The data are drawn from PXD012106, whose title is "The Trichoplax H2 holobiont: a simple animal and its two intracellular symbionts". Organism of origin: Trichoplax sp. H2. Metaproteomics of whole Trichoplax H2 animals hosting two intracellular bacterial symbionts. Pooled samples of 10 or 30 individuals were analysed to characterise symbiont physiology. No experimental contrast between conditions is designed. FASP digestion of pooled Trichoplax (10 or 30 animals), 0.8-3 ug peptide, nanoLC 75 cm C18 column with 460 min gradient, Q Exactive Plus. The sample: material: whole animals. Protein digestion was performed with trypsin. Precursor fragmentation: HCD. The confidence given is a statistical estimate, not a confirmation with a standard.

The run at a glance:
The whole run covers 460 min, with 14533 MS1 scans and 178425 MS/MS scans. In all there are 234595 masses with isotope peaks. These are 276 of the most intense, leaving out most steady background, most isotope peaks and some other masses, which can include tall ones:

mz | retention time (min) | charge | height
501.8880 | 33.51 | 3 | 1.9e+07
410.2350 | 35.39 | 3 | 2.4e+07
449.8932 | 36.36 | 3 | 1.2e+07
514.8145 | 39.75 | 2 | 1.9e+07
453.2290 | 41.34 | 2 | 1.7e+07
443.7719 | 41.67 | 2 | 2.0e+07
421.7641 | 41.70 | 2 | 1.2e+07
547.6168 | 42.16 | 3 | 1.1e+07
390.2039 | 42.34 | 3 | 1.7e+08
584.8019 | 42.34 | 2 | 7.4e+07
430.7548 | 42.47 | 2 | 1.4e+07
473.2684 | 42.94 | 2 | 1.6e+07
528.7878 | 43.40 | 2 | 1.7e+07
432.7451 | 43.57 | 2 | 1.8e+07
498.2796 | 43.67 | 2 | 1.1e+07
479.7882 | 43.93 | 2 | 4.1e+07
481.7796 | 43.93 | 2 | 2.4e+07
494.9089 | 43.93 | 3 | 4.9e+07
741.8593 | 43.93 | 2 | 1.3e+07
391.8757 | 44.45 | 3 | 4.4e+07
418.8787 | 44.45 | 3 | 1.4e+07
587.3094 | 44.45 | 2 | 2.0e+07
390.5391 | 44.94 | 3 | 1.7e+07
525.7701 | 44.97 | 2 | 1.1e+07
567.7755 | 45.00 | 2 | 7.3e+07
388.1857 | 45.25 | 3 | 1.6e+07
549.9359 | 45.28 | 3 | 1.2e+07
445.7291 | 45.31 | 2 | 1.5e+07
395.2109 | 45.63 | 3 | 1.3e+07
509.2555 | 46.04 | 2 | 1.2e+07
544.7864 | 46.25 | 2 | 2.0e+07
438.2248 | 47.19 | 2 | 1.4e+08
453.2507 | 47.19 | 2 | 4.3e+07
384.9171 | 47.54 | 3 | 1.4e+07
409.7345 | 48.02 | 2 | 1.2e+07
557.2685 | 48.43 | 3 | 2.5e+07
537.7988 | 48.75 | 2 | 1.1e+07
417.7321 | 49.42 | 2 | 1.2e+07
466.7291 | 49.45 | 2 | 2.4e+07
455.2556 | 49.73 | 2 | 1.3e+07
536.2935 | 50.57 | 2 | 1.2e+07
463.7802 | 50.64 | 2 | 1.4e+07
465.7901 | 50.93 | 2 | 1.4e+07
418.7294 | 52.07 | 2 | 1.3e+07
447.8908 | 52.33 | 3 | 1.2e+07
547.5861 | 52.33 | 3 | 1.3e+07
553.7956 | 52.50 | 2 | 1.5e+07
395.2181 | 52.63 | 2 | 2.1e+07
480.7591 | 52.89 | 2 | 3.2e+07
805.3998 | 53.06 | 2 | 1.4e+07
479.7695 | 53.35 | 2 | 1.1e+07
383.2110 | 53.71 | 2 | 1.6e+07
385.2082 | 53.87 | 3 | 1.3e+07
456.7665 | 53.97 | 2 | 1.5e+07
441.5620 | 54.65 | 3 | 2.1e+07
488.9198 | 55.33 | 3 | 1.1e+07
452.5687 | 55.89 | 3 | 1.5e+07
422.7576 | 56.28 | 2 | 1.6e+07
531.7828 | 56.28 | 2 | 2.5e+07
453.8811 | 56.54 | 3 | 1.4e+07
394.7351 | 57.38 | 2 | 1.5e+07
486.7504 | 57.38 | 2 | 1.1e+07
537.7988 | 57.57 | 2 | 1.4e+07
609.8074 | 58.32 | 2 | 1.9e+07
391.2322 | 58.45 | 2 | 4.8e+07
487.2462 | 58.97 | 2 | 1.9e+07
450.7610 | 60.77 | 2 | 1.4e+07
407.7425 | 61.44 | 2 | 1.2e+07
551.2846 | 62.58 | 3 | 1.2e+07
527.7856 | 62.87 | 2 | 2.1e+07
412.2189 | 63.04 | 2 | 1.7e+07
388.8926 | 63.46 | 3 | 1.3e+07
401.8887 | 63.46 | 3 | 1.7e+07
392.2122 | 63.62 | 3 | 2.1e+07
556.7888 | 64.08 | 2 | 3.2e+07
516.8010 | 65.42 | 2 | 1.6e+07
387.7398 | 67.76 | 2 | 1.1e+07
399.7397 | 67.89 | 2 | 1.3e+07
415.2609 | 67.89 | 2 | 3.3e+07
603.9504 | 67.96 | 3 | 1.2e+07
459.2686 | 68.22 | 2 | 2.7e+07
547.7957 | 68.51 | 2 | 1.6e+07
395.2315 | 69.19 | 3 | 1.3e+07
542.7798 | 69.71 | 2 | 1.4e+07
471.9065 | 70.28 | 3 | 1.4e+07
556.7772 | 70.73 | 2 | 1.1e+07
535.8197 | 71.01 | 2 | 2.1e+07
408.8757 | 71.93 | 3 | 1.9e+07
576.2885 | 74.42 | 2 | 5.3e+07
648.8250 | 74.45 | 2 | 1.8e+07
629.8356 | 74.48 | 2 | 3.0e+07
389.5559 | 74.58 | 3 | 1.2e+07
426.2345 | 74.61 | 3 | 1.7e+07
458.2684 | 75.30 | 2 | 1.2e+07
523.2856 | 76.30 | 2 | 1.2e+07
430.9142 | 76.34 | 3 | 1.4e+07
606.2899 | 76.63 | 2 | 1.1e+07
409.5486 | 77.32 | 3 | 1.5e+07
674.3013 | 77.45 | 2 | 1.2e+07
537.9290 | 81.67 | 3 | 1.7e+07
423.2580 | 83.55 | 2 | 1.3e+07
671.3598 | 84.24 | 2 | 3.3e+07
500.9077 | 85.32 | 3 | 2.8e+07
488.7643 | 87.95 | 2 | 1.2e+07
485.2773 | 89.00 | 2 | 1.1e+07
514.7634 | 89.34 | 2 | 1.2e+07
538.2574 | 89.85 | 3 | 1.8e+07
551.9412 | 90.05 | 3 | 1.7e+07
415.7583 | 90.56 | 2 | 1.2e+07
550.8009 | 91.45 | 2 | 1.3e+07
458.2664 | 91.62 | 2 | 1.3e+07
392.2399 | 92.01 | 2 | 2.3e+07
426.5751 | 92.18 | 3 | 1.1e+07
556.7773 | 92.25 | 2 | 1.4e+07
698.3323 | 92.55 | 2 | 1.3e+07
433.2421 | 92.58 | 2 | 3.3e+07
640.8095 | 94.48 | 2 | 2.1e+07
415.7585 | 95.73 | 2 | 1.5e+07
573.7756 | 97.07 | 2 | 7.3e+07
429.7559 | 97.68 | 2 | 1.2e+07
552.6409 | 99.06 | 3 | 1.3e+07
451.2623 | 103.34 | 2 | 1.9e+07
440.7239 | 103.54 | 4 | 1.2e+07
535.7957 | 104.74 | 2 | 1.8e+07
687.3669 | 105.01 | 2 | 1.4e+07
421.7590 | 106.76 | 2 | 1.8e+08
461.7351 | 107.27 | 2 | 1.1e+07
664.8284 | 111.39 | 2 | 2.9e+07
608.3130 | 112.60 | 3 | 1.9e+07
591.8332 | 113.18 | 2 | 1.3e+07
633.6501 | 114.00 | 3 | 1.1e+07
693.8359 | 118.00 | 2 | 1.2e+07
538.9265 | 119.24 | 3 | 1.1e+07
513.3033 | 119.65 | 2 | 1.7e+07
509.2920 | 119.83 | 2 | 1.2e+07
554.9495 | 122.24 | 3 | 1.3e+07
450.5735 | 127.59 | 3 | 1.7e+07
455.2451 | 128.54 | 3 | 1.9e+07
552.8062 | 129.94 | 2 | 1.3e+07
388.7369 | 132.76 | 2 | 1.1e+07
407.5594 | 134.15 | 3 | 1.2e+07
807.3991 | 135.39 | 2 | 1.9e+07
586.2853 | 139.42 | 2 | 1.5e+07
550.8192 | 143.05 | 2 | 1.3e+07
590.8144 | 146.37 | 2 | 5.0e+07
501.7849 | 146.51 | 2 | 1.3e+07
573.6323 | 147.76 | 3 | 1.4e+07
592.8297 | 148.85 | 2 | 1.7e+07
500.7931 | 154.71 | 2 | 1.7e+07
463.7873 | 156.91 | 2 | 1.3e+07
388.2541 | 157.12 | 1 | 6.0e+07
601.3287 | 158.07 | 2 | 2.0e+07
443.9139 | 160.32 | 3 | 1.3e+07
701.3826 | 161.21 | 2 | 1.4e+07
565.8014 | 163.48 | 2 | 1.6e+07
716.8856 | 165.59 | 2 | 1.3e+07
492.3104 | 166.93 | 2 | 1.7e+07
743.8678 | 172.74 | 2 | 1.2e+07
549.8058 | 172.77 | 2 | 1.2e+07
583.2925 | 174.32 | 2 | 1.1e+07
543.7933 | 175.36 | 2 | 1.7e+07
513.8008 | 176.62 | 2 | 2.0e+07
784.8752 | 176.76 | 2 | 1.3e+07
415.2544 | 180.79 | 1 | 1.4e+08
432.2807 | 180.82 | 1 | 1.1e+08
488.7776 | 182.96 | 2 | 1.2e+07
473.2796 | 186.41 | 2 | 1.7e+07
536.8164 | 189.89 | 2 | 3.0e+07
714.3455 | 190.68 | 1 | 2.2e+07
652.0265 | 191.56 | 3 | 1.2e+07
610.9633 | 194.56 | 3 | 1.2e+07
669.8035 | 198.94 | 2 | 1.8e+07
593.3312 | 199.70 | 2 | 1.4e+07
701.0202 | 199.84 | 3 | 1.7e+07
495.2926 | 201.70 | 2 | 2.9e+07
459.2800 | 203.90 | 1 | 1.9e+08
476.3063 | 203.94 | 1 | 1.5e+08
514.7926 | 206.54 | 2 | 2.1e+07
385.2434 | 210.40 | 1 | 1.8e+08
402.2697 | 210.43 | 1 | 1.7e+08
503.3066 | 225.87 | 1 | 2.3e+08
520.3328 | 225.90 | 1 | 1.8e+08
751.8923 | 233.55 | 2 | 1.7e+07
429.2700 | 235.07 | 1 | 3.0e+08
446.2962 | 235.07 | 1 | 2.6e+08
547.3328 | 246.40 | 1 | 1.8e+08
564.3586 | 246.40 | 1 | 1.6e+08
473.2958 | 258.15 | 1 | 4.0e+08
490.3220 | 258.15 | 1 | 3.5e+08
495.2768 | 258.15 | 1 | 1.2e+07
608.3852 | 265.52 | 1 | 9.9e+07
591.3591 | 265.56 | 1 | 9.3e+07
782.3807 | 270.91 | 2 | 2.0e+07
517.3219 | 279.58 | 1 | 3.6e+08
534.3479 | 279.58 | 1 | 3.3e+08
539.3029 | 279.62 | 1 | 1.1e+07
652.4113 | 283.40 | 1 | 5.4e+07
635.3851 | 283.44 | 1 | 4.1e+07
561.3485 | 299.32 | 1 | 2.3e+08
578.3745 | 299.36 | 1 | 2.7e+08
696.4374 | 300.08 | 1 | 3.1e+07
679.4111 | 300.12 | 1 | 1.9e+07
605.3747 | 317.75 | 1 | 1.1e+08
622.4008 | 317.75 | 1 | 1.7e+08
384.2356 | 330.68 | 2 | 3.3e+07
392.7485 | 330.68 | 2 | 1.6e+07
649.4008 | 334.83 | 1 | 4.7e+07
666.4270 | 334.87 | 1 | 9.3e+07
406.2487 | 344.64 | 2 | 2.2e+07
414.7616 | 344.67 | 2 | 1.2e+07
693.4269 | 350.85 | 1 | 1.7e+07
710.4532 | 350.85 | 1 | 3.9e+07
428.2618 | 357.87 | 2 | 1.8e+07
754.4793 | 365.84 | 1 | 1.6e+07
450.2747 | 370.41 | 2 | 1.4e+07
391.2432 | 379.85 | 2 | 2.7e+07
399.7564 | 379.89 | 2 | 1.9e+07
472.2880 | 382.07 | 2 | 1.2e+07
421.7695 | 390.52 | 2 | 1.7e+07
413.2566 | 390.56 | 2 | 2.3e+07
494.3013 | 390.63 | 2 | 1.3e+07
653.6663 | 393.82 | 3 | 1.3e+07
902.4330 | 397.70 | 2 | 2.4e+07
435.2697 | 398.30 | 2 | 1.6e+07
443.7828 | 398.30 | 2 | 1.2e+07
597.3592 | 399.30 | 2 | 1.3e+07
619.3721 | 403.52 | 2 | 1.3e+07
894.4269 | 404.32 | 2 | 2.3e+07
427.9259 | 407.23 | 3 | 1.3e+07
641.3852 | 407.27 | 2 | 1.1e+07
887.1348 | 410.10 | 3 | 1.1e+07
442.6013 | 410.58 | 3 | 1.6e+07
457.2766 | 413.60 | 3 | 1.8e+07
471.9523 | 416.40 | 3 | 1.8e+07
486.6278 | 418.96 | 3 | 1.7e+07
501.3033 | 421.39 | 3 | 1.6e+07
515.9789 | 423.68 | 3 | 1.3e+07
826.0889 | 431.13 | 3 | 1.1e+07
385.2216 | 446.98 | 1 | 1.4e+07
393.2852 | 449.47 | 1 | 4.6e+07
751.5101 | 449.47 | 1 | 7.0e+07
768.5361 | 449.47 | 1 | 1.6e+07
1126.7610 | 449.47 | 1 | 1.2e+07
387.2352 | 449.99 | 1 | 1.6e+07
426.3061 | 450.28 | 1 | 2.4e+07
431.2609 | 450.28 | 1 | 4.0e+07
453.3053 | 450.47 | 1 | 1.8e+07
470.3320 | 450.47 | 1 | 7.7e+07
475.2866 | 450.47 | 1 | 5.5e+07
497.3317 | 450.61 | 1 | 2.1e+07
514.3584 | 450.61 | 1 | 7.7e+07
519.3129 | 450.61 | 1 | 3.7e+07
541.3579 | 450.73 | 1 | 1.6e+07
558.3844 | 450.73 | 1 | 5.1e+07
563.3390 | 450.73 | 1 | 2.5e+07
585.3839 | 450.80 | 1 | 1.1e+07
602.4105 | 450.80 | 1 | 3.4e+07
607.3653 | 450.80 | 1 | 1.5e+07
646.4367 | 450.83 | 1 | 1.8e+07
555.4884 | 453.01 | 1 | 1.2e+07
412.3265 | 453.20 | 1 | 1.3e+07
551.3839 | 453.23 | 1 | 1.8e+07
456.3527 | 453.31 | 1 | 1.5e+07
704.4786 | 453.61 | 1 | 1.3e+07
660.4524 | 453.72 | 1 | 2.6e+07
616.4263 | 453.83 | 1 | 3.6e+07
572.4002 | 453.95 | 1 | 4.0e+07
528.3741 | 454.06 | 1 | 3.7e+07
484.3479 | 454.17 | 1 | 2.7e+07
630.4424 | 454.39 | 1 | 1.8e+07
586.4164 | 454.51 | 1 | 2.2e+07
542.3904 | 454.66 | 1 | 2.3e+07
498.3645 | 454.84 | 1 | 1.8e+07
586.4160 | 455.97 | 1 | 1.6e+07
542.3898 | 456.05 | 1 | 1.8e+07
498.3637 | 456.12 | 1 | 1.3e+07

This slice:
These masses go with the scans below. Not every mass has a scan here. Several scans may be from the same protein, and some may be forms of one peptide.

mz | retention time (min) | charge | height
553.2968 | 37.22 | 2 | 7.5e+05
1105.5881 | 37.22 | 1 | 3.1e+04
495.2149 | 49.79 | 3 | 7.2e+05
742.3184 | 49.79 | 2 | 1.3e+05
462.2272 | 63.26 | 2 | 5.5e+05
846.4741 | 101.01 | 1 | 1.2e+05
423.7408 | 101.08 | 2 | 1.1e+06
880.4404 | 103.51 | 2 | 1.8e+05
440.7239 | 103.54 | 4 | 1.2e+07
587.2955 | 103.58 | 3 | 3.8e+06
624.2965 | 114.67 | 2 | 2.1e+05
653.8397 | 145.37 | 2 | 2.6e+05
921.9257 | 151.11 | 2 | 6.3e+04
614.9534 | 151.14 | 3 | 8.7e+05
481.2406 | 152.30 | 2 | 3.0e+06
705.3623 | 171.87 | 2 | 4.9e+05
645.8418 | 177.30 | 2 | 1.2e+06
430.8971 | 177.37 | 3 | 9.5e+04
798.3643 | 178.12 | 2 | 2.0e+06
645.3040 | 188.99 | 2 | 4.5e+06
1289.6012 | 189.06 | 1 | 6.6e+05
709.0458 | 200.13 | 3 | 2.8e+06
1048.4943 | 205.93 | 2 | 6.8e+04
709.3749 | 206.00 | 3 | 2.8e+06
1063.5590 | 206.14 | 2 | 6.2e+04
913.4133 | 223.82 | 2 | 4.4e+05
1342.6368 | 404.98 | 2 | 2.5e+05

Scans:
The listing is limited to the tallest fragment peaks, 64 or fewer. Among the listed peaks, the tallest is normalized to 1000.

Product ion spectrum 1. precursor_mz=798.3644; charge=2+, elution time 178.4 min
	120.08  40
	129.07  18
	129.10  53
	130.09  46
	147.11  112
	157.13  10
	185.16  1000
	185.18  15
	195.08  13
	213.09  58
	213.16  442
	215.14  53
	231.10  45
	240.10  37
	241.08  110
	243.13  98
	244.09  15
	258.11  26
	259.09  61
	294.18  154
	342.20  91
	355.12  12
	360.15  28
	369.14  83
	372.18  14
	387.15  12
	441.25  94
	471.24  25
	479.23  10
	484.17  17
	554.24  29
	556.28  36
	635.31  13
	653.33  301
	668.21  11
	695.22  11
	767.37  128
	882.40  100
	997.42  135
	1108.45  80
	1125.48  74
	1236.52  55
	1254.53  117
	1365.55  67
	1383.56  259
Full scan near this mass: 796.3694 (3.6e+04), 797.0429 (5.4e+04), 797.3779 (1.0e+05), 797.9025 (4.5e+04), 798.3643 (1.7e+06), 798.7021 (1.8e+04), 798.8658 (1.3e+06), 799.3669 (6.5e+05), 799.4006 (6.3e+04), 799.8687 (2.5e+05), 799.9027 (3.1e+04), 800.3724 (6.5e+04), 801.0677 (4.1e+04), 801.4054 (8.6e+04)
Putative peptide: VIEEQDDNPDFFK [secure, 99%]
What each peak is: {"120.08": "imm F", "129.10": "y1-H2O", "130.09": "y1-NH3", "147.11": "y1", "185.16": "a2", "213.09": "internal-PD", "213.16": "b2", "215.14": "internal-IE-CO", "231.10": "internal-EE-CO", "240.10": "internal-EQ-H2O", "241.08": "internal-EE-H2O", "243.13": "internal-IE", "244.09": "internal-QD", "258.11": "internal-EQ", "259.09": "internal-EE", "294.18": "y2", "342.20": "b3", "360.15": "internal-PDF", "369.14": "internal-EEQ-H2O", "372.18": "internal-IEE", "387.15": "internal-EEQ", "441.25": "y3", "471.24": "b4", "554.24": "y9-H2O(2+)", "556.28": "y4", "635.31": "y5-H2O", "653.33": "y5", "767.37": "y6", "882.40": "y7", "997.42": "y8", "1108.45": "y9-NH3", "1125.48": "y9", "1236.52": "y10-H2O", "1254.53": "y10", "1365.55": "y11-H2O", "1383.56": "y11"}

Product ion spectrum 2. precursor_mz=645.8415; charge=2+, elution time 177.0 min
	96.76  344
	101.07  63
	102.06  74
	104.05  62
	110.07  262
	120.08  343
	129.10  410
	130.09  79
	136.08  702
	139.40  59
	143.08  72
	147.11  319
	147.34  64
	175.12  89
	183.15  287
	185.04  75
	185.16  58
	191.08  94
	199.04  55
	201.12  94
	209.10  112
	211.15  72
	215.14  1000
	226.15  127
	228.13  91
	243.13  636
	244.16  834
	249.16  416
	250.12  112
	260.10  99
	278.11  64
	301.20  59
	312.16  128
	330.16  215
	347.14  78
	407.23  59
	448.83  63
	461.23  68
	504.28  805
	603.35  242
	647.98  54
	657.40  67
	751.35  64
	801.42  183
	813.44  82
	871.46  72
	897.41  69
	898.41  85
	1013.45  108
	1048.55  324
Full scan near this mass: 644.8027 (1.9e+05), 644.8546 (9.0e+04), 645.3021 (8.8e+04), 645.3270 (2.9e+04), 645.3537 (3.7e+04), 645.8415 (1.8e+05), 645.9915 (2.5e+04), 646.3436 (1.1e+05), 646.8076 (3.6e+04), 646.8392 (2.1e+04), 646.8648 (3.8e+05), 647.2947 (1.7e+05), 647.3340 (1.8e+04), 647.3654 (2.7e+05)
Putative peptide: IESMQVVPYPK [secure, 99%]
What each peak is: {"101.07": "imm Q", "102.06": "imm E", "104.05": "imm M", "129.10": "y1-H2O", "130.09": "y1-NH3", "136.08": "imm Y", "147.11": "y1", "215.14": "a2", "226.15": "y2-H2O", "228.13": "internal-QV", "243.13": "b2", "244.16": "y2", "260.10": "internal-MQ", "312.16": "b3-H2O", "330.16": "b3", "347.14": "internal-SMQ", "407.23": "y3", "504.28": "y4", "603.35": "y5", "813.44": "y7-NH3", "1048.55": "y9"}

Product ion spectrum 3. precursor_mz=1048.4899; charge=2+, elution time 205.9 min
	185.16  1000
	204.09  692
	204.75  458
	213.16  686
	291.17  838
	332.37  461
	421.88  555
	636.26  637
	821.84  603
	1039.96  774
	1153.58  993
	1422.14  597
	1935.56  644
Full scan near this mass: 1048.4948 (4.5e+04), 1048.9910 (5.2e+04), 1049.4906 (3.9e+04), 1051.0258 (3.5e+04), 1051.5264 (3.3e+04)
Putative peptide: VIEEQDDNPDFFKDLGSK [uncertain, 60%] or other [uncertain, 40%]
What each peak is: {"185.16": "a2", "213.16": "b2", "291.17": "y3", "1039.96": "prec-NH3(2+)", "1153.58": "y10"}

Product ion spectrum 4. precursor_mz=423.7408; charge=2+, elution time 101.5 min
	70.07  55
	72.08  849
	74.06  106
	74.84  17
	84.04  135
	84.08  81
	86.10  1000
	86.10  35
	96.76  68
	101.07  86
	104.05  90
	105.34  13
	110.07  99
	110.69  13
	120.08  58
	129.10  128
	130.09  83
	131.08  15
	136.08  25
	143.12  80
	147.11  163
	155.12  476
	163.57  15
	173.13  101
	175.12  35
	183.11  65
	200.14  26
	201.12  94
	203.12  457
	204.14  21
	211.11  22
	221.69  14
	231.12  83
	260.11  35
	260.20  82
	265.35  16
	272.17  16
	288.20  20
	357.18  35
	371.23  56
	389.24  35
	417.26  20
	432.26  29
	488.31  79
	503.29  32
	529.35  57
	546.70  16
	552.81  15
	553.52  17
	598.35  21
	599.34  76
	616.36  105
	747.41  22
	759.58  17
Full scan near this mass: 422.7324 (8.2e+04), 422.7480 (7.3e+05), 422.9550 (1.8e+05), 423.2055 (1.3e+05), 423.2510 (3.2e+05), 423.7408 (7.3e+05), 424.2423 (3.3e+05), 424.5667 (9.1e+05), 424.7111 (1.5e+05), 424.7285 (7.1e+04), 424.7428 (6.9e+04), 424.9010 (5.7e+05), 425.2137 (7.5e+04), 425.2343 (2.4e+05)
Putative peptide: VMQVELK [secure, 99%]
What each peak is: {"72.08": "imm V", "84.04": "imm E-H2O", "84.08": "imm K-NH3", "86.10": "imm L/I", "101.07": "imm Q", "104.05": "imm M", "129.10": "y1-H2O", "130.09": "y1-NH3", "147.11": "y1", "203.12": "a2", "231.12": "b2", "260.11": "internal-MQ", "260.20": "y2", "357.18": "internal-QVE", "371.23": "y3-H2O", "389.24": "y3", "488.31": "y4", "598.35": "y5-H2O", "599.34": "y5-NH3", "616.36": "y5", "747.41": "y6"}

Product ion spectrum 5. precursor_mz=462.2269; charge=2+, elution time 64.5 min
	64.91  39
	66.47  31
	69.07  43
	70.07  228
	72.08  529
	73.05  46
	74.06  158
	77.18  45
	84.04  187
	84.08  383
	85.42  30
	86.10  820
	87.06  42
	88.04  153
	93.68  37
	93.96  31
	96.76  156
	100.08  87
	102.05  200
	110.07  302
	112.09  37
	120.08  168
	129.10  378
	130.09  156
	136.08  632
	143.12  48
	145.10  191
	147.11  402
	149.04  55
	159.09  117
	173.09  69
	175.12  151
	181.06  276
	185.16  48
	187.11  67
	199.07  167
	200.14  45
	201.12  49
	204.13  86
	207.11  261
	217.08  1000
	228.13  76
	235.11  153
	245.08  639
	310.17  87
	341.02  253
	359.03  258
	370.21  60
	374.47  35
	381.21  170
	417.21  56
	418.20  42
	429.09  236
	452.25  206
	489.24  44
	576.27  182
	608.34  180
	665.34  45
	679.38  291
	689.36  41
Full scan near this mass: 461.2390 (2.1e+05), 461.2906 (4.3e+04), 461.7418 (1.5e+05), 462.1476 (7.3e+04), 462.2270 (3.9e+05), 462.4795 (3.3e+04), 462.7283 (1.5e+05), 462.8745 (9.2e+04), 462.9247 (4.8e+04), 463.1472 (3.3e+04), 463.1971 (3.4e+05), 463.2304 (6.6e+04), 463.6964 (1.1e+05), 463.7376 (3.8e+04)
Putative peptide: DEAGVAAYK [secure, 99%]
What each peak is: {"72.08": "imm V", "84.04": "imm E-H2O", "84.08": "imm K-NH3", "88.04": "a1", "102.05": "imm E", "129.10": "y1-H2O", "130.09": "y1-NH3", "136.08": "imm Y", "147.11": "y1", "207.11": "internal-AY-CO", "217.08": "a2", "228.13": "internal-AGV", "235.11": "internal-AY", "245.08": "b2", "310.17": "y2", "381.21": "y3", "452.25": "y4", "608.34": "y6", "679.38": "y7"}

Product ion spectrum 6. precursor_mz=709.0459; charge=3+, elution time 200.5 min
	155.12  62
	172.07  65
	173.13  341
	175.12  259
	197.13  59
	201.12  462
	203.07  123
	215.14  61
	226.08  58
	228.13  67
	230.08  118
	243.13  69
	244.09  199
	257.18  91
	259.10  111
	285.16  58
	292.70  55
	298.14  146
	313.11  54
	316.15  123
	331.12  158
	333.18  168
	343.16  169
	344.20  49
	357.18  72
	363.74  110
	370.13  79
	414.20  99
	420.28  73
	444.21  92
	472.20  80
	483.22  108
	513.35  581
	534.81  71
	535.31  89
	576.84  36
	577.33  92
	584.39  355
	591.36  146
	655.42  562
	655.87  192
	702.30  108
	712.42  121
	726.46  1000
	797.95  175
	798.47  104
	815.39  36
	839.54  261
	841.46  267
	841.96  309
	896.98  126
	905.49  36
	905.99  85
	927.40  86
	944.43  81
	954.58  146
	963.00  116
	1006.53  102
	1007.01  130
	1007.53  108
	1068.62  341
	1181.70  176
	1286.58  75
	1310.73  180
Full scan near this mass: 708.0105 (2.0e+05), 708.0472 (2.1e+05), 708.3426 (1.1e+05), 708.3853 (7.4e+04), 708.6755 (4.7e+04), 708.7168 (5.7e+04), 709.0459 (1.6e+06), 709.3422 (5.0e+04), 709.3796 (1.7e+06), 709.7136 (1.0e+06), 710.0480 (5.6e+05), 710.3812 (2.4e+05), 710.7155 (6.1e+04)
Putative peptide: LSDQSGNIEINDIAAAPLKR [secure, 99%]
What each peak is: {"172.07": "internal-GN", "173.13": "a2", "175.12": "y1", "201.12": "b2", "203.07": "internal-SD", "215.14": "internal-IE-CO", "228.13": "internal-NI", "230.08": "internal-ND", "243.13": "internal-IE", "244.09": "internal-DQ", "257.18": "y4(2+)", "259.10": "internal-SGN", "285.16": "internal-GNI", "292.70": "y5(2+)", "298.14": "b3-H2O", "313.11": "internal-SDQ-H2O", "316.15": "b3", "331.12": "internal-SDQ", "343.16": "internal-IND", "357.18": "internal-NIE", "363.74": "y7(2+)", "414.20": "internal-GNIE", "420.28": "y8(2+)", "444.21": "b4", "472.20": "internal-EIND", "513.35": "y4", "534.81": "y10(2+)", "535.31": "y10(2+)+i", "584.39": "y5", "591.36": "y11(2+)", "655.42": "y6", "655.87": "y12(2+)", "702.30": "b7", "712.42": "y13(2+)", "726.46": "y7", "797.95": "y15(2+)", "815.39": "b8", "839.54": "y8", "841.46": "y16(2+)", "841.96": "y16(2+)+i", "896.98": "y17-NH3(2+)", "905.49": "y17(2+)", "927.40": "b9-NH3", "944.43": "b9", "954.58": "y9", "963.00": "y18(2+)", "1006.53": "y19(2+)", "1068.62": "y10", "1181.70": "y11", "1286.58": "b12", "1310.73": "y12"}

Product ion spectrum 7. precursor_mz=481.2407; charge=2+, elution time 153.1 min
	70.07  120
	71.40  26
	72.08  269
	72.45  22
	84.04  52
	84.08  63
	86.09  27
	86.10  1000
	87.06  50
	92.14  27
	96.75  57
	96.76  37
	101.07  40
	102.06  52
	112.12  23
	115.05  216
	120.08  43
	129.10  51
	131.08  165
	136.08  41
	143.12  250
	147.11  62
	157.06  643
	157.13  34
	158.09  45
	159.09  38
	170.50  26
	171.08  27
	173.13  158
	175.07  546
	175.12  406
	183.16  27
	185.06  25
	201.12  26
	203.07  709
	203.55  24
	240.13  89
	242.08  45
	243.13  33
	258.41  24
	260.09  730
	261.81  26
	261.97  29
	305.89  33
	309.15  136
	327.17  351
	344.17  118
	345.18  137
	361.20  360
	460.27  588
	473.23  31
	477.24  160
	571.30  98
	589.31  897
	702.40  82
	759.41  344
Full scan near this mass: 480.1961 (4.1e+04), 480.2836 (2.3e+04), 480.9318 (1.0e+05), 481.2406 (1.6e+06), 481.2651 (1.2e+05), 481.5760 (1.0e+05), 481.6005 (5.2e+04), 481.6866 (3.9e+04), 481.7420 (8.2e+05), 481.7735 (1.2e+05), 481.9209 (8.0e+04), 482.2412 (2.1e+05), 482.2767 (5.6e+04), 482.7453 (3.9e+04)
Putative peptide: SDGLEVWR [secure, 99%]
What each peak is: {"72.08": "imm V", "84.04": "imm E-H2O", "86.10": "imm L/I", "102.06": "imm E", "158.09": "y1-NH3", "159.09": "imm W", "175.07": "a2", "175.12": "y1", "185.06": "b2-H2O", "203.07": "b2", "242.08": "b3-H2O", "243.13": "internal-LE", "260.09": "b3", "344.17": "y2-NH3", "361.20": "y2", "460.27": "y3", "571.30": "y4-H2O", "589.31": "y4", "702.40": "y5", "759.41": "y6"}

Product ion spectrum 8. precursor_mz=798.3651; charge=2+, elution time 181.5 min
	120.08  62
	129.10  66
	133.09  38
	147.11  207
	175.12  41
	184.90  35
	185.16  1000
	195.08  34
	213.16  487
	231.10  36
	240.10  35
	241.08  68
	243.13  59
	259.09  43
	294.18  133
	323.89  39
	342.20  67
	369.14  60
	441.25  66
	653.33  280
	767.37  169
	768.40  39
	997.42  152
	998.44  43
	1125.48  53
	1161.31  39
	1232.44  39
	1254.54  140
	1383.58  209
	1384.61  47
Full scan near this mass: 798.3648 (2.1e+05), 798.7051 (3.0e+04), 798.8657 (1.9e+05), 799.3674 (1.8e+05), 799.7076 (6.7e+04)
The same precursor as scan 1, but 3 min later. Shared peaks include that scan's y1, y2, y3, y5, y6, y8, y9 and y11.
Putative peptide: VIEEQDDNPDFFK [secure, 99%]
What each peak is: {"120.08": "imm F", "129.10": "y1-H2O", "147.11": "y1", "185.16": "a2", "213.16": "b2", "231.10": "internal-EE-CO", "241.08": "internal-EE-H2O", "243.13": "internal-IE", "259.09": "internal-EE", "294.18": "y2", "342.20": "b3", "441.25": "y3", "653.33": "y5", "767.37": "y6", "997.42": "y8", "1125.48": "y9", "1383.58": "y11"}

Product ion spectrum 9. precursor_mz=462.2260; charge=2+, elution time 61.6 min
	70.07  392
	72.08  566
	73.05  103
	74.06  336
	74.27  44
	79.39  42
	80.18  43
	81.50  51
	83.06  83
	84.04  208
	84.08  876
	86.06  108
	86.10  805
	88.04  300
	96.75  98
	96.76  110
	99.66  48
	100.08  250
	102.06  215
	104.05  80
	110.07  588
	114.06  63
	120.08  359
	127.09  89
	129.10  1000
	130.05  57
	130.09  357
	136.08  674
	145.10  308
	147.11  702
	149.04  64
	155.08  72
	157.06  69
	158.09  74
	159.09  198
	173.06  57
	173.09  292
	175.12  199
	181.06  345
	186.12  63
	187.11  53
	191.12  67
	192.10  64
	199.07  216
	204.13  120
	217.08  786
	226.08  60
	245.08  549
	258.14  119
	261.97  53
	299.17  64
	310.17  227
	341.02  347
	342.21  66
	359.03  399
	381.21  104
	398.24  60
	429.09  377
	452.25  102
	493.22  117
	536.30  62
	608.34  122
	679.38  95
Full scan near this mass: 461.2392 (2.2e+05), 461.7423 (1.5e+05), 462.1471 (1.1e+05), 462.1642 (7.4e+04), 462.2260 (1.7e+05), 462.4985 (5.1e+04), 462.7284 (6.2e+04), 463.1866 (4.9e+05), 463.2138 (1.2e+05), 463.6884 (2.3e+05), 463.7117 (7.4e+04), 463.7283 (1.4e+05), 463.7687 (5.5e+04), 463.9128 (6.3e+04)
Same precursor as scan 5, but 3 min earlier. The peaks in common include scan 5's b2, y1, y2, y3, y4, y6 and y7.
Putative peptide: DEAGVAAYK [secure, 99%]
What each peak is: {"72.08": "imm V", "84.04": "imm E-H2O", "84.08": "imm K-NH3", "88.04": "a1", "102.06": "imm E", "129.10": "y1-H2O", "130.09": "y1-NH3", "136.08": "imm Y", "147.11": "y1", "217.08": "a2", "245.08": "b2", "310.17": "y2", "381.21": "y3", "452.25": "y4", "608.34": "y6", "679.38": "y7"}

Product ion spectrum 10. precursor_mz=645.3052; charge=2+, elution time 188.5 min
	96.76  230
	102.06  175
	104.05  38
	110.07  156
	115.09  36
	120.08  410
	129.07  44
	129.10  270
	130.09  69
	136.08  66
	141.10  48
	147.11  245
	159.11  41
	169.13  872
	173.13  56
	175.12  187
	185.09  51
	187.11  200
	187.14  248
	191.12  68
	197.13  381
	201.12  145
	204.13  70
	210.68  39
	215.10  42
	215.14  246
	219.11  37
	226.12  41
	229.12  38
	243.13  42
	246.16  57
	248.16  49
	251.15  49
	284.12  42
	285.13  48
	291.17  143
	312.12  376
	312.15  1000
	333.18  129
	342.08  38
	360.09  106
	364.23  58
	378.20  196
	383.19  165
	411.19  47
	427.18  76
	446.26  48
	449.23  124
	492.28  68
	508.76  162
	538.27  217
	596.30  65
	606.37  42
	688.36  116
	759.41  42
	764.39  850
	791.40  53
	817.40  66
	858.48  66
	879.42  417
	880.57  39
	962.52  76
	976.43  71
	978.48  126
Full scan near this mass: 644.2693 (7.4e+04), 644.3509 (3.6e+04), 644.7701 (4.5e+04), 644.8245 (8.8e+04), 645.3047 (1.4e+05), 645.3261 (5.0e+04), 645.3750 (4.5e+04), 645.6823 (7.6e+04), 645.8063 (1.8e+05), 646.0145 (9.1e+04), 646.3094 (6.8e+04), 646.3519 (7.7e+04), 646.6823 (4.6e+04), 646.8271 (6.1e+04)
Putative peptide: (+42.01)-GDPVDPAFASSGK [secure, 99%]
What each peak is: {"120.08": "imm F", "129.10": "y1-H2O", "130.09": "y1-NH3", "147.11": "y1", "187.11": "y2-NH3", "204.13": "y2", "284.12": "a3", "291.17": "y3", "312.12": "b3", "312.15": "internal-DPV", "378.20": "y4", "383.19": "a4", "411.19": "b4", "427.18": "internal-DPVD", "449.23": "y5", "538.27": "y11(2+)", "596.30": "y6", "764.39": "y8", "879.42": "y9", "978.48": "y10"}

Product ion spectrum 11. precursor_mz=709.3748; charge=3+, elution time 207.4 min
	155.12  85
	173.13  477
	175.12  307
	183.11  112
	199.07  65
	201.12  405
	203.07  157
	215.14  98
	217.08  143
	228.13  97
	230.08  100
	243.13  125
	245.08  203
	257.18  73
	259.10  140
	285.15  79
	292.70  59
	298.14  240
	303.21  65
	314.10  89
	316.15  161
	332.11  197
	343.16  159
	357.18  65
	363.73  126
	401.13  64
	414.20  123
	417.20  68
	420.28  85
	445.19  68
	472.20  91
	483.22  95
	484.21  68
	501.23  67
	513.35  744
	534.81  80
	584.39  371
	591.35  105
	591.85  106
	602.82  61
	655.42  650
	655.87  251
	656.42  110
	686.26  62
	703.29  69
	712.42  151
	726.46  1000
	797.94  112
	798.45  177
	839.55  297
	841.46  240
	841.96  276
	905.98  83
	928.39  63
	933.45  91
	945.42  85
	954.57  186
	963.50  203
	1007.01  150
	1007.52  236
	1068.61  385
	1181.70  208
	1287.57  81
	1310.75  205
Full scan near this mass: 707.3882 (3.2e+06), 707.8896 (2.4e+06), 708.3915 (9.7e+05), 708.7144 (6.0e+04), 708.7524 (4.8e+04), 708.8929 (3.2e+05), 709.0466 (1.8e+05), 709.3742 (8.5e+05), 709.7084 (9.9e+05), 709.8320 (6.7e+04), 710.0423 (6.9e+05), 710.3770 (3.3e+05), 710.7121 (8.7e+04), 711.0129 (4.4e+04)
Relative to scan 6, the neutral mass is about 0.99 Da heavier. Recurring here: that scan's y10(2+), y11, y11(2+), y12, y12(2+), y13(2+), y15(2+) and y16(2+). Shifted by that mass, divided by the ion's charge: scan 6's b4 to 445.19, b7 to 703.29, b9 to 945.42, b12 to 1287.57, y17(2+) to 905.98.
Putative peptide: LSDQ(+0.98)SGNIEINDIAAAPLKR [probable, 85%] or LSDQSGN(+0.98)IEINDIAAAPLKR [outside chance, 10%]
These differ only in where the modification sits.
What each peak is under the best match: {"173.13": "a2", "175.12": "y1", "183.11": "b2-H2O", "199.07": "internal-Q(+0.98)S-H2O", "201.12": "b2", "203.07": "internal-SD", "215.14": "internal-IE-CO", "217.08": "internal-Q(+0.98)S", "228.13": "internal-NI", "230.08": "internal-ND", "243.13": "internal-IE", "245.08": "internal-DQ(+0.98)", "257.18": "y4(2+)", "259.10": "internal-SGN", "285.15": "internal-GNI", "292.70": "y5(2+)", "298.14": "b3-H2O", "303.21": "y2", "314.10": "internal-SDQ(+0.98)-H2O", "316.15": "b3", "332.11": "internal-SDQ(+0.98)", "343.16": "internal-IND", "357.18": "internal-NIE", "363.73": "y7(2+)", "414.20": "internal-GNIE", "417.20": "a4", "420.28": "y8(2+)", "445.19": "b4", "472.20": "internal-EIND", "513.35": "y4", "534.81": "y10(2+)", "584.39": "y5", "591.35": "y11(2+)", "591.85": "y11(2+)+i", "655.42": "y6", "655.87": "y12(2+)", "686.26": "b7-NH3", "703.29": "b7", "712.42": "y13(2+)", "726.46": "y7", "797.94": "y15(2+)", "839.55": "y8", "841.46": "y16(2+)", "841.96": "y16(2+)+i", "905.98": "y17(2+)", "928.39": "b9-NH3", "945.42": "b9", "954.57": "y9", "963.50": "y18(2+)", "1007.01": "y19(2+)", "1007.52": "y19(2+)+i", "1068.61": "y10", "1181.70": "y11", "1287.57": "b12", "1310.75": "y12"}

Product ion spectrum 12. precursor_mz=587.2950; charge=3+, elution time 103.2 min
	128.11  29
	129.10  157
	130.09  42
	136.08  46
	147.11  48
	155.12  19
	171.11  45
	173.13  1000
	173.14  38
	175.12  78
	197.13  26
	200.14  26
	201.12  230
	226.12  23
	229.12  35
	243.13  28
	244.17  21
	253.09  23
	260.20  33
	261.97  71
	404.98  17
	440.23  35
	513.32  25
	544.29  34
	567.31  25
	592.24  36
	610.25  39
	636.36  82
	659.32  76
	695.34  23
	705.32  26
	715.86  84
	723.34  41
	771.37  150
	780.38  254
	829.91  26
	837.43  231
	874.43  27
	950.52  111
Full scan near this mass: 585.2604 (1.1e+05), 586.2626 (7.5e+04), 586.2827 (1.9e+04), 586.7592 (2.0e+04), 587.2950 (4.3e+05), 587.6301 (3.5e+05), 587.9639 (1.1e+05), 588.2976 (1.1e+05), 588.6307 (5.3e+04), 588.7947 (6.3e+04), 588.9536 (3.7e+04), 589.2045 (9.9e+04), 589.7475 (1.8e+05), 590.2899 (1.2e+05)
Putative peptide: TVELDDHLGGSPVQHR [secure, 99%]
What each peak is: {"171.11": "internal-LG", "173.13": "a2", "175.12": "y1", "197.13": "internal-PV", "201.12": "b2", "229.12": "internal-VE", "243.13": "internal-EL", "253.09": "internal-DH", "440.23": "y3", "544.29": "y10(2+)", "636.36": "y5", "659.32": "y12(2+)", "715.86": "y13(2+)", "771.37": "y14-H2O(2+)", "780.38": "y14(2+)", "829.91": "y15(2+)", "837.43": "y8", "950.52": "y9"}

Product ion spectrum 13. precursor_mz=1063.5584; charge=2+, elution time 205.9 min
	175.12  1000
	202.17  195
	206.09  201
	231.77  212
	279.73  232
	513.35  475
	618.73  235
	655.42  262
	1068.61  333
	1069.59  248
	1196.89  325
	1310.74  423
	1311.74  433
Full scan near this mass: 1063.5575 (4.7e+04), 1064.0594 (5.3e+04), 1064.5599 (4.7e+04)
Putative peptide: LSDQSGN(+0.98)IEINDIAAAPLKR [outside chance, 35%] or LSDQ(+0.98)SGNIEINDIAAAPLKR [outside chance, 25%] or LSDQSGNIEIN(+0.98)DIAAAPLKR [outside chance, 20%] or other [outside chance, 20%]
What each peak is under the best match: {"175.12": "y1", "513.35": "y4", "655.42": "y6", "1068.61": "y10", "1310.74": "y12", "1311.74": "y12+i"}

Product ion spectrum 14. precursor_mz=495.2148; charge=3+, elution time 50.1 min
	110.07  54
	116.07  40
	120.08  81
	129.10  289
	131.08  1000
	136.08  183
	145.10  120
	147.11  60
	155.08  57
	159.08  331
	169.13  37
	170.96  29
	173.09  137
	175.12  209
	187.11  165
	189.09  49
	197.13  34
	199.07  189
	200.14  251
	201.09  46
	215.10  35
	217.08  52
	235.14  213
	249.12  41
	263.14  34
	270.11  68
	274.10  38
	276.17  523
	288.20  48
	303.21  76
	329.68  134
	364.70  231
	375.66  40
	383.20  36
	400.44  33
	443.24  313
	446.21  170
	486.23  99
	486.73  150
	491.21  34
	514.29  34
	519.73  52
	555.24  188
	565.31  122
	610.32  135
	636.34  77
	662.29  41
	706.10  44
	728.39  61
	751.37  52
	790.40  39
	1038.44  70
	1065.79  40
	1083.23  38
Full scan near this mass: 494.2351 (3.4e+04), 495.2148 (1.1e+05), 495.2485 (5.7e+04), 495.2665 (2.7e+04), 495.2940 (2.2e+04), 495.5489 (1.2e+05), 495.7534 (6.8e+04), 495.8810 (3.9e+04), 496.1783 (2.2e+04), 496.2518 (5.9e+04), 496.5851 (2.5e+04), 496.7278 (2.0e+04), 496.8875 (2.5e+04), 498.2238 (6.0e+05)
Putative peptide: SADTAGDDDAFDRK [secure, 99%]
What each peak is: {"120.08": "imm F", "129.10": "y1-H2O", "131.08": "a2", "147.11": "y1", "159.08": "b2", "274.10": "b3", "303.21": "y2", "519.73": "y9(2+)", "555.24": "y10(2+)", "565.31": "y4", "636.34": "y5", "751.37": "y6", "1038.44": "y9"}

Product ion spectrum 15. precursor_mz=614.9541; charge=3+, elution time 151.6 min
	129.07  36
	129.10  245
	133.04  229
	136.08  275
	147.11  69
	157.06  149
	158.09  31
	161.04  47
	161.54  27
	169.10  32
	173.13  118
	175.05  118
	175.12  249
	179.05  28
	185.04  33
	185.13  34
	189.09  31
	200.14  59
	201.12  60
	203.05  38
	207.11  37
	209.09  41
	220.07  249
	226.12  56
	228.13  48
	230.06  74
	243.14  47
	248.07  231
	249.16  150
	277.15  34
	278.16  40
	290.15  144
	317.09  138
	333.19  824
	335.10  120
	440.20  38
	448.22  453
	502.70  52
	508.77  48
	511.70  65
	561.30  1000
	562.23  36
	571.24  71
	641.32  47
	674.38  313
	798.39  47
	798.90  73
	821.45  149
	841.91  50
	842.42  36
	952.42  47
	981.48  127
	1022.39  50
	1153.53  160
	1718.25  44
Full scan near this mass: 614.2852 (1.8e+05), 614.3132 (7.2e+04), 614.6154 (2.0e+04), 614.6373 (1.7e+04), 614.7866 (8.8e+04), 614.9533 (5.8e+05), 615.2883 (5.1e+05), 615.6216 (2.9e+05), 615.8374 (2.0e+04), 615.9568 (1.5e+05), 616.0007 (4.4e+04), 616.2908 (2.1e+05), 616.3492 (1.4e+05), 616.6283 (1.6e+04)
Putative peptide: C(+57.02)SSLNKGDC(+57.02)FILDTGR [secure, 99%]
What each peak is: {"133.04": "a1", "158.09": "y1-NH3", "173.13": "internal-SL-CO", "175.12": "y1", "200.14": "internal-LN-CO", "201.12": "internal-SL", "220.07": "a2", "228.13": "internal-LN", "230.06": "b2-H2O", "243.14": "internal-NK", "248.07": "b2", "317.09": "b3-H2O", "333.19": "y3", "335.10": "b3", "448.22": "y4", "502.70": "b9-H2O(2+)", "511.70": "b9(2+)", "561.30": "y5", "562.23": "b5", "641.32": "y11(2+)", "674.38": "y6", "798.39": "y14(2+)", "821.45": "y7", "841.91": "y15(2+)", "981.48": "y8", "1022.39": "b9", "1153.53": "y10"}

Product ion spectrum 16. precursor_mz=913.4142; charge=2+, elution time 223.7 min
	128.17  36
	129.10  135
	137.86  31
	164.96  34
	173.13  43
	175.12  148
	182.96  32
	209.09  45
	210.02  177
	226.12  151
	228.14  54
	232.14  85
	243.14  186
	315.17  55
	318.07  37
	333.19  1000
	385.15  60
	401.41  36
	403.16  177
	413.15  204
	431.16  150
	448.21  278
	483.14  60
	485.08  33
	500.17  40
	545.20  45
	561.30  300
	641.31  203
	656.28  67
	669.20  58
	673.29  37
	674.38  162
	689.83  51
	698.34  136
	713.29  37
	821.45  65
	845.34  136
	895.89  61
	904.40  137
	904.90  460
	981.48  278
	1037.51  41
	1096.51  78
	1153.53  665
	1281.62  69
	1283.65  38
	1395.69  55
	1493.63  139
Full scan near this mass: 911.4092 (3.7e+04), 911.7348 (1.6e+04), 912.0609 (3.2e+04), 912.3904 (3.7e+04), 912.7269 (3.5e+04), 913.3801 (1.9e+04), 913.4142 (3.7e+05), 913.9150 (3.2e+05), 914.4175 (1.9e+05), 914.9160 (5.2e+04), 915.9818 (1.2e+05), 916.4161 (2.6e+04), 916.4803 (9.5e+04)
Compared with scan 15, the neutral mass is about 17.03 Da lighter. The peaks in common include that scan's y3, y4, y5, y6, y7, y8, y10 and y11(2+). Shifted by that mass: scan 15's b3 to 318.07, b5 to 545.20.
Putative peptide: C(+39.99)SSLNKGDC(+57.02)FILDTGR [favoured, 70%] or other [outside chance, 30%]
What each peak is: {"175.12": "y1", "228.14": "internal-LN", "232.14": "y2", "243.14": "internal-NK", "315.17": "internal-SLN", "318.07": "b3", "333.19": "y3", "403.16": "a4", "413.15": "b4-H2O", "431.16": "b4", "448.21": "y4", "545.20": "b5", "561.30": "y5", "641.31": "y11(2+)", "656.28": "b6-NH3", "673.29": "b6", "674.38": "y6", "689.83": "y12-NH3(2+)", "698.34": "y12(2+)", "713.29": "b7-NH3", "821.45": "y7", "845.34": "b8", "904.40": "prec-H2O(2+)", "904.90": "prec-NH3(2+)", "981.48": "y8", "1096.51": "y9", "1153.53": "y10", "1281.62": "y11", "1493.63": "b13"}

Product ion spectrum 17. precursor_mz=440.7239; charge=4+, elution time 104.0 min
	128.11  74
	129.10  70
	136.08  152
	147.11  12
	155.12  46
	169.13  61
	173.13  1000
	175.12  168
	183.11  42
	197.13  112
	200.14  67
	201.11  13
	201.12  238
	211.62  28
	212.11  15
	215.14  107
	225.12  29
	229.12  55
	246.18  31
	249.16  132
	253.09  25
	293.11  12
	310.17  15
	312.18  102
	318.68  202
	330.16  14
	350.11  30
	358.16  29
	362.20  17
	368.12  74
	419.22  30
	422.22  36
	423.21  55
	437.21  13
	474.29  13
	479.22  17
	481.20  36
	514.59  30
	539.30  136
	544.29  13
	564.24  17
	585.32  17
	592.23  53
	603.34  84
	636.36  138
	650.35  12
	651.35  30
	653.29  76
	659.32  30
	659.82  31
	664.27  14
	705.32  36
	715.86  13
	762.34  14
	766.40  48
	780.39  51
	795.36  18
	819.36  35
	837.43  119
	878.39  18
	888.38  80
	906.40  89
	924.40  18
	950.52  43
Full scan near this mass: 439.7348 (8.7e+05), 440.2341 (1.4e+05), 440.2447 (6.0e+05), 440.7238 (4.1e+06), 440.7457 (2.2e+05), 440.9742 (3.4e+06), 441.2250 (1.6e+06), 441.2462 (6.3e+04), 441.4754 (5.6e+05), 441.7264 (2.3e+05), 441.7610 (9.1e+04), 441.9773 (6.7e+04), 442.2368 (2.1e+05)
The same neutral mass as scan 12, at another charge. The peaks in common include that scan's b2, y1, y5, y8, y9, y10(2+), y12(2+) and y13(2+).
Putative peptide: TVELDDHLGGSPVQHR [secure, 99%]
What each peak is: {"169.13": "internal-PV-CO", "173.13": "a2", "175.12": "y1", "183.11": "b2-H2O", "197.13": "internal-PV", "201.12": "b2", "212.11": "y3-NH3(2+)", "229.12": "internal-VE", "253.09": "internal-DH", "310.17": "y5-NH3(2+)", "312.18": "y2", "318.68": "y5(2+)", "330.16": "b3", "358.16": "internal-ELD", "362.20": "y6(2+)", "368.12": "internal-DDH", "419.22": "y8(2+)", "422.22": "y3-H2O", "423.21": "y3-NH3", "481.20": "internal-LDDH", "539.30": "y4", "544.29": "y10(2+)", "636.36": "y5", "659.32": "y12(2+)", "659.82": "y12(2+)+i", "715.86": "y13(2+)", "837.43": "y8", "950.52": "y9"}

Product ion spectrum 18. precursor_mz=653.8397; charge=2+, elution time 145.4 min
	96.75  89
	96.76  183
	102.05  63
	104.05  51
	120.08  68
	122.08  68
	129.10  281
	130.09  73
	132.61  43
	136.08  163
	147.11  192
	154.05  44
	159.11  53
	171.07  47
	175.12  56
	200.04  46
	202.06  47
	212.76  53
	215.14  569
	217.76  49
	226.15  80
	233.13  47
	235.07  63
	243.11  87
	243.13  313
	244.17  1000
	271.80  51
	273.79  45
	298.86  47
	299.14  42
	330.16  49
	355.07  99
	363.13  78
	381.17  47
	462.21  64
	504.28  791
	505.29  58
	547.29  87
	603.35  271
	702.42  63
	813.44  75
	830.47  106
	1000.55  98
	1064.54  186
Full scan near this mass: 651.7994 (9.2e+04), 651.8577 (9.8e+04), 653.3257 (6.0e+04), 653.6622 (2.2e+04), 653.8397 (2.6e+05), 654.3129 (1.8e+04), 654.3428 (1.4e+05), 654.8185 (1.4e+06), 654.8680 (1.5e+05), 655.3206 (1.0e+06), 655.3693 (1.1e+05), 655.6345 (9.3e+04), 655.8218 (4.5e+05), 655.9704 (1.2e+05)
Compared with scan 2, this peptide measures about 16.00 Da heavier. Shared peaks include scan 2's b2, b3, y1, y2, y4 and y5. Shifted by that mass: scan 2's y9 to 1064.54.
Putative peptide: IESM(+15.99)QVVPYPK [secure, 99%]
What each peak is: {"102.05": "imm E", "104.05": "imm M", "129.10": "y1-H2O", "130.09": "y1-NH3", "136.08": "imm Y", "147.11": "y1", "215.14": "a2", "226.15": "y2-H2O", "235.07": "internal-SM(+15.99)", "243.13": "b2", "244.17": "y2", "330.16": "b3", "363.13": "internal-SM(+15.99)Q", "504.28": "y4", "603.35": "y5", "702.42": "y6", "813.44": "y7-NH3", "830.47": "y7", "1000.55": "y9-CH4SO", "1064.54": "y9"}

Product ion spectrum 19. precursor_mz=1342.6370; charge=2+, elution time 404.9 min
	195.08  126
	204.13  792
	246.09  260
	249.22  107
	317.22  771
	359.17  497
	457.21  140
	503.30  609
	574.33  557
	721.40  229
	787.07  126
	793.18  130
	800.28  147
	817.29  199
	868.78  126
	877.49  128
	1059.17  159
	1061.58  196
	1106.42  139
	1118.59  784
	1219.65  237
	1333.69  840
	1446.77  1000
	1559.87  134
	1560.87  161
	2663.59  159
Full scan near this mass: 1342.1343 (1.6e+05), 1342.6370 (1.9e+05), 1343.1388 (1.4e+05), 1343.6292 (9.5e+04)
Putative peptide: NMLNNDDC(+57.02)FILNTGPSGVFAWIGK with an M+1 precursor [secure, 98%]
What each peak is: {"204.13": "y2", "246.09": "b2", "317.22": "y3", "359.17": "b3", "457.21": "internal-LNND", "503.30": "y4", "574.33": "y5", "721.40": "y6", "800.28": "b7-NH3", "877.49": "y8", "1061.58": "y10", "1118.59": "y11", "1219.65": "y12", "1333.69": "y13", "1446.77": "y14", "1559.87": "y15", "1560.87": "y15+i"}

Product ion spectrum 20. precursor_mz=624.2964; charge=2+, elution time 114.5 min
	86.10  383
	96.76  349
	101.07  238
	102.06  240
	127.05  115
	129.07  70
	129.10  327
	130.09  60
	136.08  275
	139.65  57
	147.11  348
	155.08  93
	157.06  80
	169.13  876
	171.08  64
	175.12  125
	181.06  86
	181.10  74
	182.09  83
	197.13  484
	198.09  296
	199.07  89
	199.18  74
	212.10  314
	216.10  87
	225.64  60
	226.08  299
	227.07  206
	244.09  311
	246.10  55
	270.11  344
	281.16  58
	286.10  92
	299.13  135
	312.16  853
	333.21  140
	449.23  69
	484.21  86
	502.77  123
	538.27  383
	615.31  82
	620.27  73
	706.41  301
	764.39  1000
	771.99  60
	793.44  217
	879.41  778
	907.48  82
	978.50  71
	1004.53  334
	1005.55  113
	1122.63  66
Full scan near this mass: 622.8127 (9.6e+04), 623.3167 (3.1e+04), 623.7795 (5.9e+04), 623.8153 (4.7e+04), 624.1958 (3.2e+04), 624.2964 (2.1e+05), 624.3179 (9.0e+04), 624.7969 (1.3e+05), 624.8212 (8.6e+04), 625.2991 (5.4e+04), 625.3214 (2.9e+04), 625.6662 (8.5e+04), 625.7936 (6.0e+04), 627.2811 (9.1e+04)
Relative to scan 10, this peptide measures about 42.02 Da lighter. Recurring here: that scan's y1, y5, y8, y9, y10 and y11(2+). Shifted by that mass: that scan's b3 to 270.11.
Putative peptide: GDPVDPAFASSGK [secure, 99%]
What each peak is: {"129.10": "y1-H2O", "130.09": "y1-NH3", "147.11": "y1", "270.11": "b3", "312.16": "internal-DPV", "449.23": "y5", "484.21": "b5", "538.27": "y11(2+)", "764.39": "y8", "879.41": "y9", "978.50": "y10"}

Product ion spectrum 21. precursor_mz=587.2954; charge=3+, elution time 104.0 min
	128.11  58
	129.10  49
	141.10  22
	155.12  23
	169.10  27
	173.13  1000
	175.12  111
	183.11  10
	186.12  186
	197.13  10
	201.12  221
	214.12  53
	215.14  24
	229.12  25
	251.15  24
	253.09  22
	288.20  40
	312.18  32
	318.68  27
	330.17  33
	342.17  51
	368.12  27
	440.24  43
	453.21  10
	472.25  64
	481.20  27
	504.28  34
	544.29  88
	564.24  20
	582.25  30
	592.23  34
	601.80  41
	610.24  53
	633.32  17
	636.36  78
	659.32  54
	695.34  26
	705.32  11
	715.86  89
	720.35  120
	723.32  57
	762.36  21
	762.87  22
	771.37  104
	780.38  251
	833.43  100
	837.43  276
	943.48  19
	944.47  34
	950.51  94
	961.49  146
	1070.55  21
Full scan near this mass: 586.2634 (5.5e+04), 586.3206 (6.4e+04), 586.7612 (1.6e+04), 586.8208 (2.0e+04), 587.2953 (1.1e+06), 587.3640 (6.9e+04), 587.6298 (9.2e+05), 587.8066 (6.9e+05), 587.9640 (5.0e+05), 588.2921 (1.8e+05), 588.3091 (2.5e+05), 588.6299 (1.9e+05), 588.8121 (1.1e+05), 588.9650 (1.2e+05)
The same precursor as scan 12. Shared peaks include scan 12's y3, y5, y8, y9, y10(2+), y12(2+), y13(2+) and y14(2+).
Putative peptide: TVELDDHLGGSPVQHR [secure, 99%]
What each peak is: {"173.13": "a2", "175.12": "y1", "183.11": "b2-H2O", "197.13": "internal-PV", "201.12": "b2", "229.12": "internal-VE", "251.15": "internal-HL", "253.09": "internal-DH", "312.18": "y2", "318.68": "y5(2+)", "330.17": "b3", "368.12": "internal-DDH", "440.24": "y3", "481.20": "internal-LDDH", "544.29": "y10(2+)", "601.80": "y11(2+)", "636.36": "y5", "659.32": "y12(2+)", "715.86": "y13(2+)", "771.37": "y14-H2O(2+)", "780.38": "y14(2+)", "837.43": "y8", "950.51": "y9", "1070.55": "y10-NH3"}
Apparently also in the isolation window: NVQLSESEIR (2+), giving b2 214.12, y2 288.20, b3 342.17, y4 504.28, y5 633.32, y6 720.35, y7 833.43, y8 961.49

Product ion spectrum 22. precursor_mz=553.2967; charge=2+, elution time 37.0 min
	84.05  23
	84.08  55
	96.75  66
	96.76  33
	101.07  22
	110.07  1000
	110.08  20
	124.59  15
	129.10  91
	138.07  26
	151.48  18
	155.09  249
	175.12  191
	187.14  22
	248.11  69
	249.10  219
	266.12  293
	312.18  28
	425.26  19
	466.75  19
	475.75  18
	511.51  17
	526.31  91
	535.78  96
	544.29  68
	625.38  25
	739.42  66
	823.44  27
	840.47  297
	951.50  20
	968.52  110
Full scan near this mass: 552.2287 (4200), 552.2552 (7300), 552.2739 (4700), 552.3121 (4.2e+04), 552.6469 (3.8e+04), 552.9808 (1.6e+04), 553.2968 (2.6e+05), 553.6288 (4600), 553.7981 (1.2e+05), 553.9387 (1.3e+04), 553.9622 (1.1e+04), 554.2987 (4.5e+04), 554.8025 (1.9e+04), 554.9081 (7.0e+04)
Putative peptide: HQTNVTLHR [secure, 99%]
What each peak is: {"84.05": "imm Q-NH3", "101.07": "imm Q", "110.07": "imm H", "175.12": "y1", "248.11": "b2-H2O", "249.10": "b2-NH3", "266.12": "b2", "312.18": "y2", "425.26": "y3", "526.31": "y4", "544.29": "prec-H2O(2+)", "625.38": "y5", "739.42": "y6", "823.44": "y7-NH3", "840.47": "y7", "951.50": "y8-NH3", "968.52": "y8"}

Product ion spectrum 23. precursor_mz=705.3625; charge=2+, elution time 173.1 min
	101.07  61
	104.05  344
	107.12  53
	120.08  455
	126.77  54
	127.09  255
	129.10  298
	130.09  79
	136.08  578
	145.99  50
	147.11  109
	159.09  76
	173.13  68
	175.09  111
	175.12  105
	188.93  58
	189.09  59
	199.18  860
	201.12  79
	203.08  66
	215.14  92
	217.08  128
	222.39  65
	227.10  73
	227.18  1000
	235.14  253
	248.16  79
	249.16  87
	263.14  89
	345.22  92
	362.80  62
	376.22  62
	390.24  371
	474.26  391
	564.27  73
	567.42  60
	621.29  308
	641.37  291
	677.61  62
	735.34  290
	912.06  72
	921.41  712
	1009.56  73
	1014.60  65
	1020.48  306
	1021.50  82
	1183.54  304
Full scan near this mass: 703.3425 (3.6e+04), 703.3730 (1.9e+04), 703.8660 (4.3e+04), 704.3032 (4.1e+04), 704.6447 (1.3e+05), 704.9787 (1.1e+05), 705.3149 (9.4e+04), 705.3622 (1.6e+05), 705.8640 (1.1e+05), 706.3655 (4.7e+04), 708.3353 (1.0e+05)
Putative peptide: ILYVWNGSQSSR [secure, 99%]
What each peak is: {"101.07": "imm Q", "136.08": "imm Y", "159.09": "imm W", "175.12": "y1", "199.18": "a2", "227.18": "b2", "235.14": "internal-YV-CO", "263.14": "internal-YV", "390.24": "b3", "564.27": "y5", "621.29": "y6", "735.34": "y7", "921.41": "y8", "1020.48": "y9", "1183.54": "y10"}

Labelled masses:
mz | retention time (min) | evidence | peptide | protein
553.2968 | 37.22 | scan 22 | HQTNVTLHR | HP domain-containing protein (B3RRZ6)
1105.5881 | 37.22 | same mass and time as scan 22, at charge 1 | HQTNVTLHR | HP domain-containing protein (B3RRZ6)
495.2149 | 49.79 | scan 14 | SADTAGDDDAFDRK | HP domain-containing protein (B3RRZ6)
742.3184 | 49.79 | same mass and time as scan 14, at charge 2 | SADTAGDDDAFDRK | HP domain-containing protein (B3RRZ6)
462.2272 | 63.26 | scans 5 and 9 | DEAGVAAYK | HP domain-containing protein (B3RRZ6)
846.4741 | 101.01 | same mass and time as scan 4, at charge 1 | VMQVELK | HP domain-containing protein (B3RRZ6)
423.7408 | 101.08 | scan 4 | VMQVELK | HP domain-containing protein (B3RRZ6)
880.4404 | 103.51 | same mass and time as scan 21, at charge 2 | TVELDDHLGGSPVQHR | HP domain-containing protein (B3RRZ6)
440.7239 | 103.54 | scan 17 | TVELDDHLGGSPVQHR | HP domain-containing protein (B3RRZ6)
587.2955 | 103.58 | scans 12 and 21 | TVELDDHLGGSPVQHR | HP domain-containing protein (B3RRZ6)
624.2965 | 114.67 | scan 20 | GDPVDPAFASSGK | HP domain-containing protein (B3RRZ6)
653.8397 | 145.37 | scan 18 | IESM(+15.99)QVVPYPK | HP domain-containing protein (B3RRZ6)
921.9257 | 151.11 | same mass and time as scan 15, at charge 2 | C(+57.02)SSLNKGDC(+57.02)FILDTGR | HP domain-containing protein (B3RRZ6)
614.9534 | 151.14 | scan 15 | C(+57.02)SSLNKGDC(+57.02)FILDTGR | HP domain-containing protein (B3RRZ6)
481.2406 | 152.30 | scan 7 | SDGLEVWR | HP domain-containing protein (B3RRZ6)
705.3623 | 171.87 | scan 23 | ILYVWNGSQSSR | HP domain-containing protein (B3RRZ6)
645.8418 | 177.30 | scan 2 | IESMQVVPYPK | HP domain-containing protein (B3RRZ6)
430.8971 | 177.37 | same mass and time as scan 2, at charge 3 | IESMQVVPYPK | HP domain-containing protein (B3RRZ6)
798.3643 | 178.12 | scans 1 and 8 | VIEEQDDNPDFFK | HP domain-containing protein (B3RRZ6)
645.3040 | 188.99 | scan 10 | (+42.01)-GDPVDPAFASSGK | HP domain-containing protein (B3RRZ6)
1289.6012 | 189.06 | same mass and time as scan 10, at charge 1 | (+42.01)-GDPVDPAFASSGK | HP domain-containing protein (B3RRZ6)
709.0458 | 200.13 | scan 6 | LSDQSGNIEINDIAAAPLKR | HP domain-containing protein (B3RRZ6)
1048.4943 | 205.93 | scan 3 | VIEEQDDNPDFFKDLGSK (uncertain) | HP domain-containing protein (B3RRZ6), if the peptide is right
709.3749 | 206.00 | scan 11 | LSDQ(+0.98)SGNIEINDIAAAPLKR (site uncertain) | HP domain-containing protein (B3RRZ6)
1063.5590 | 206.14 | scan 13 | LSDQSGN(+0.98)IEINDIAAAPLKR (uncertain) | HP domain-containing protein (B3RRZ6)
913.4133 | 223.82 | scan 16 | C(+39.99)SSLNKGDC(+57.02)FILDTGR (uncertain) | HP domain-containing protein (B3RRZ6), if the peptide is right
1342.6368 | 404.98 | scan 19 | NMLNNDDC(+57.02)FILNTGPSGVFAWIGK with an M+1 precursor | HP domain-containing protein (B3RRZ6)

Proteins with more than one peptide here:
- Scans 1, 2, 4, 5, 6, 7, 8, 9, 10, 11, 12, 13, 14, 15, 17, 18, 19, 20, 21, 22 and 23: 13 peptides of HP domain-containing protein (TRIADDRAFT_54421, B3RRZ6, Trichoplax adhaerens). These scans cover residues 2-33, 95-119, 171-205, 231-243 and 254-320 of its 834 residues. Scans 3 and 16 may belong here too.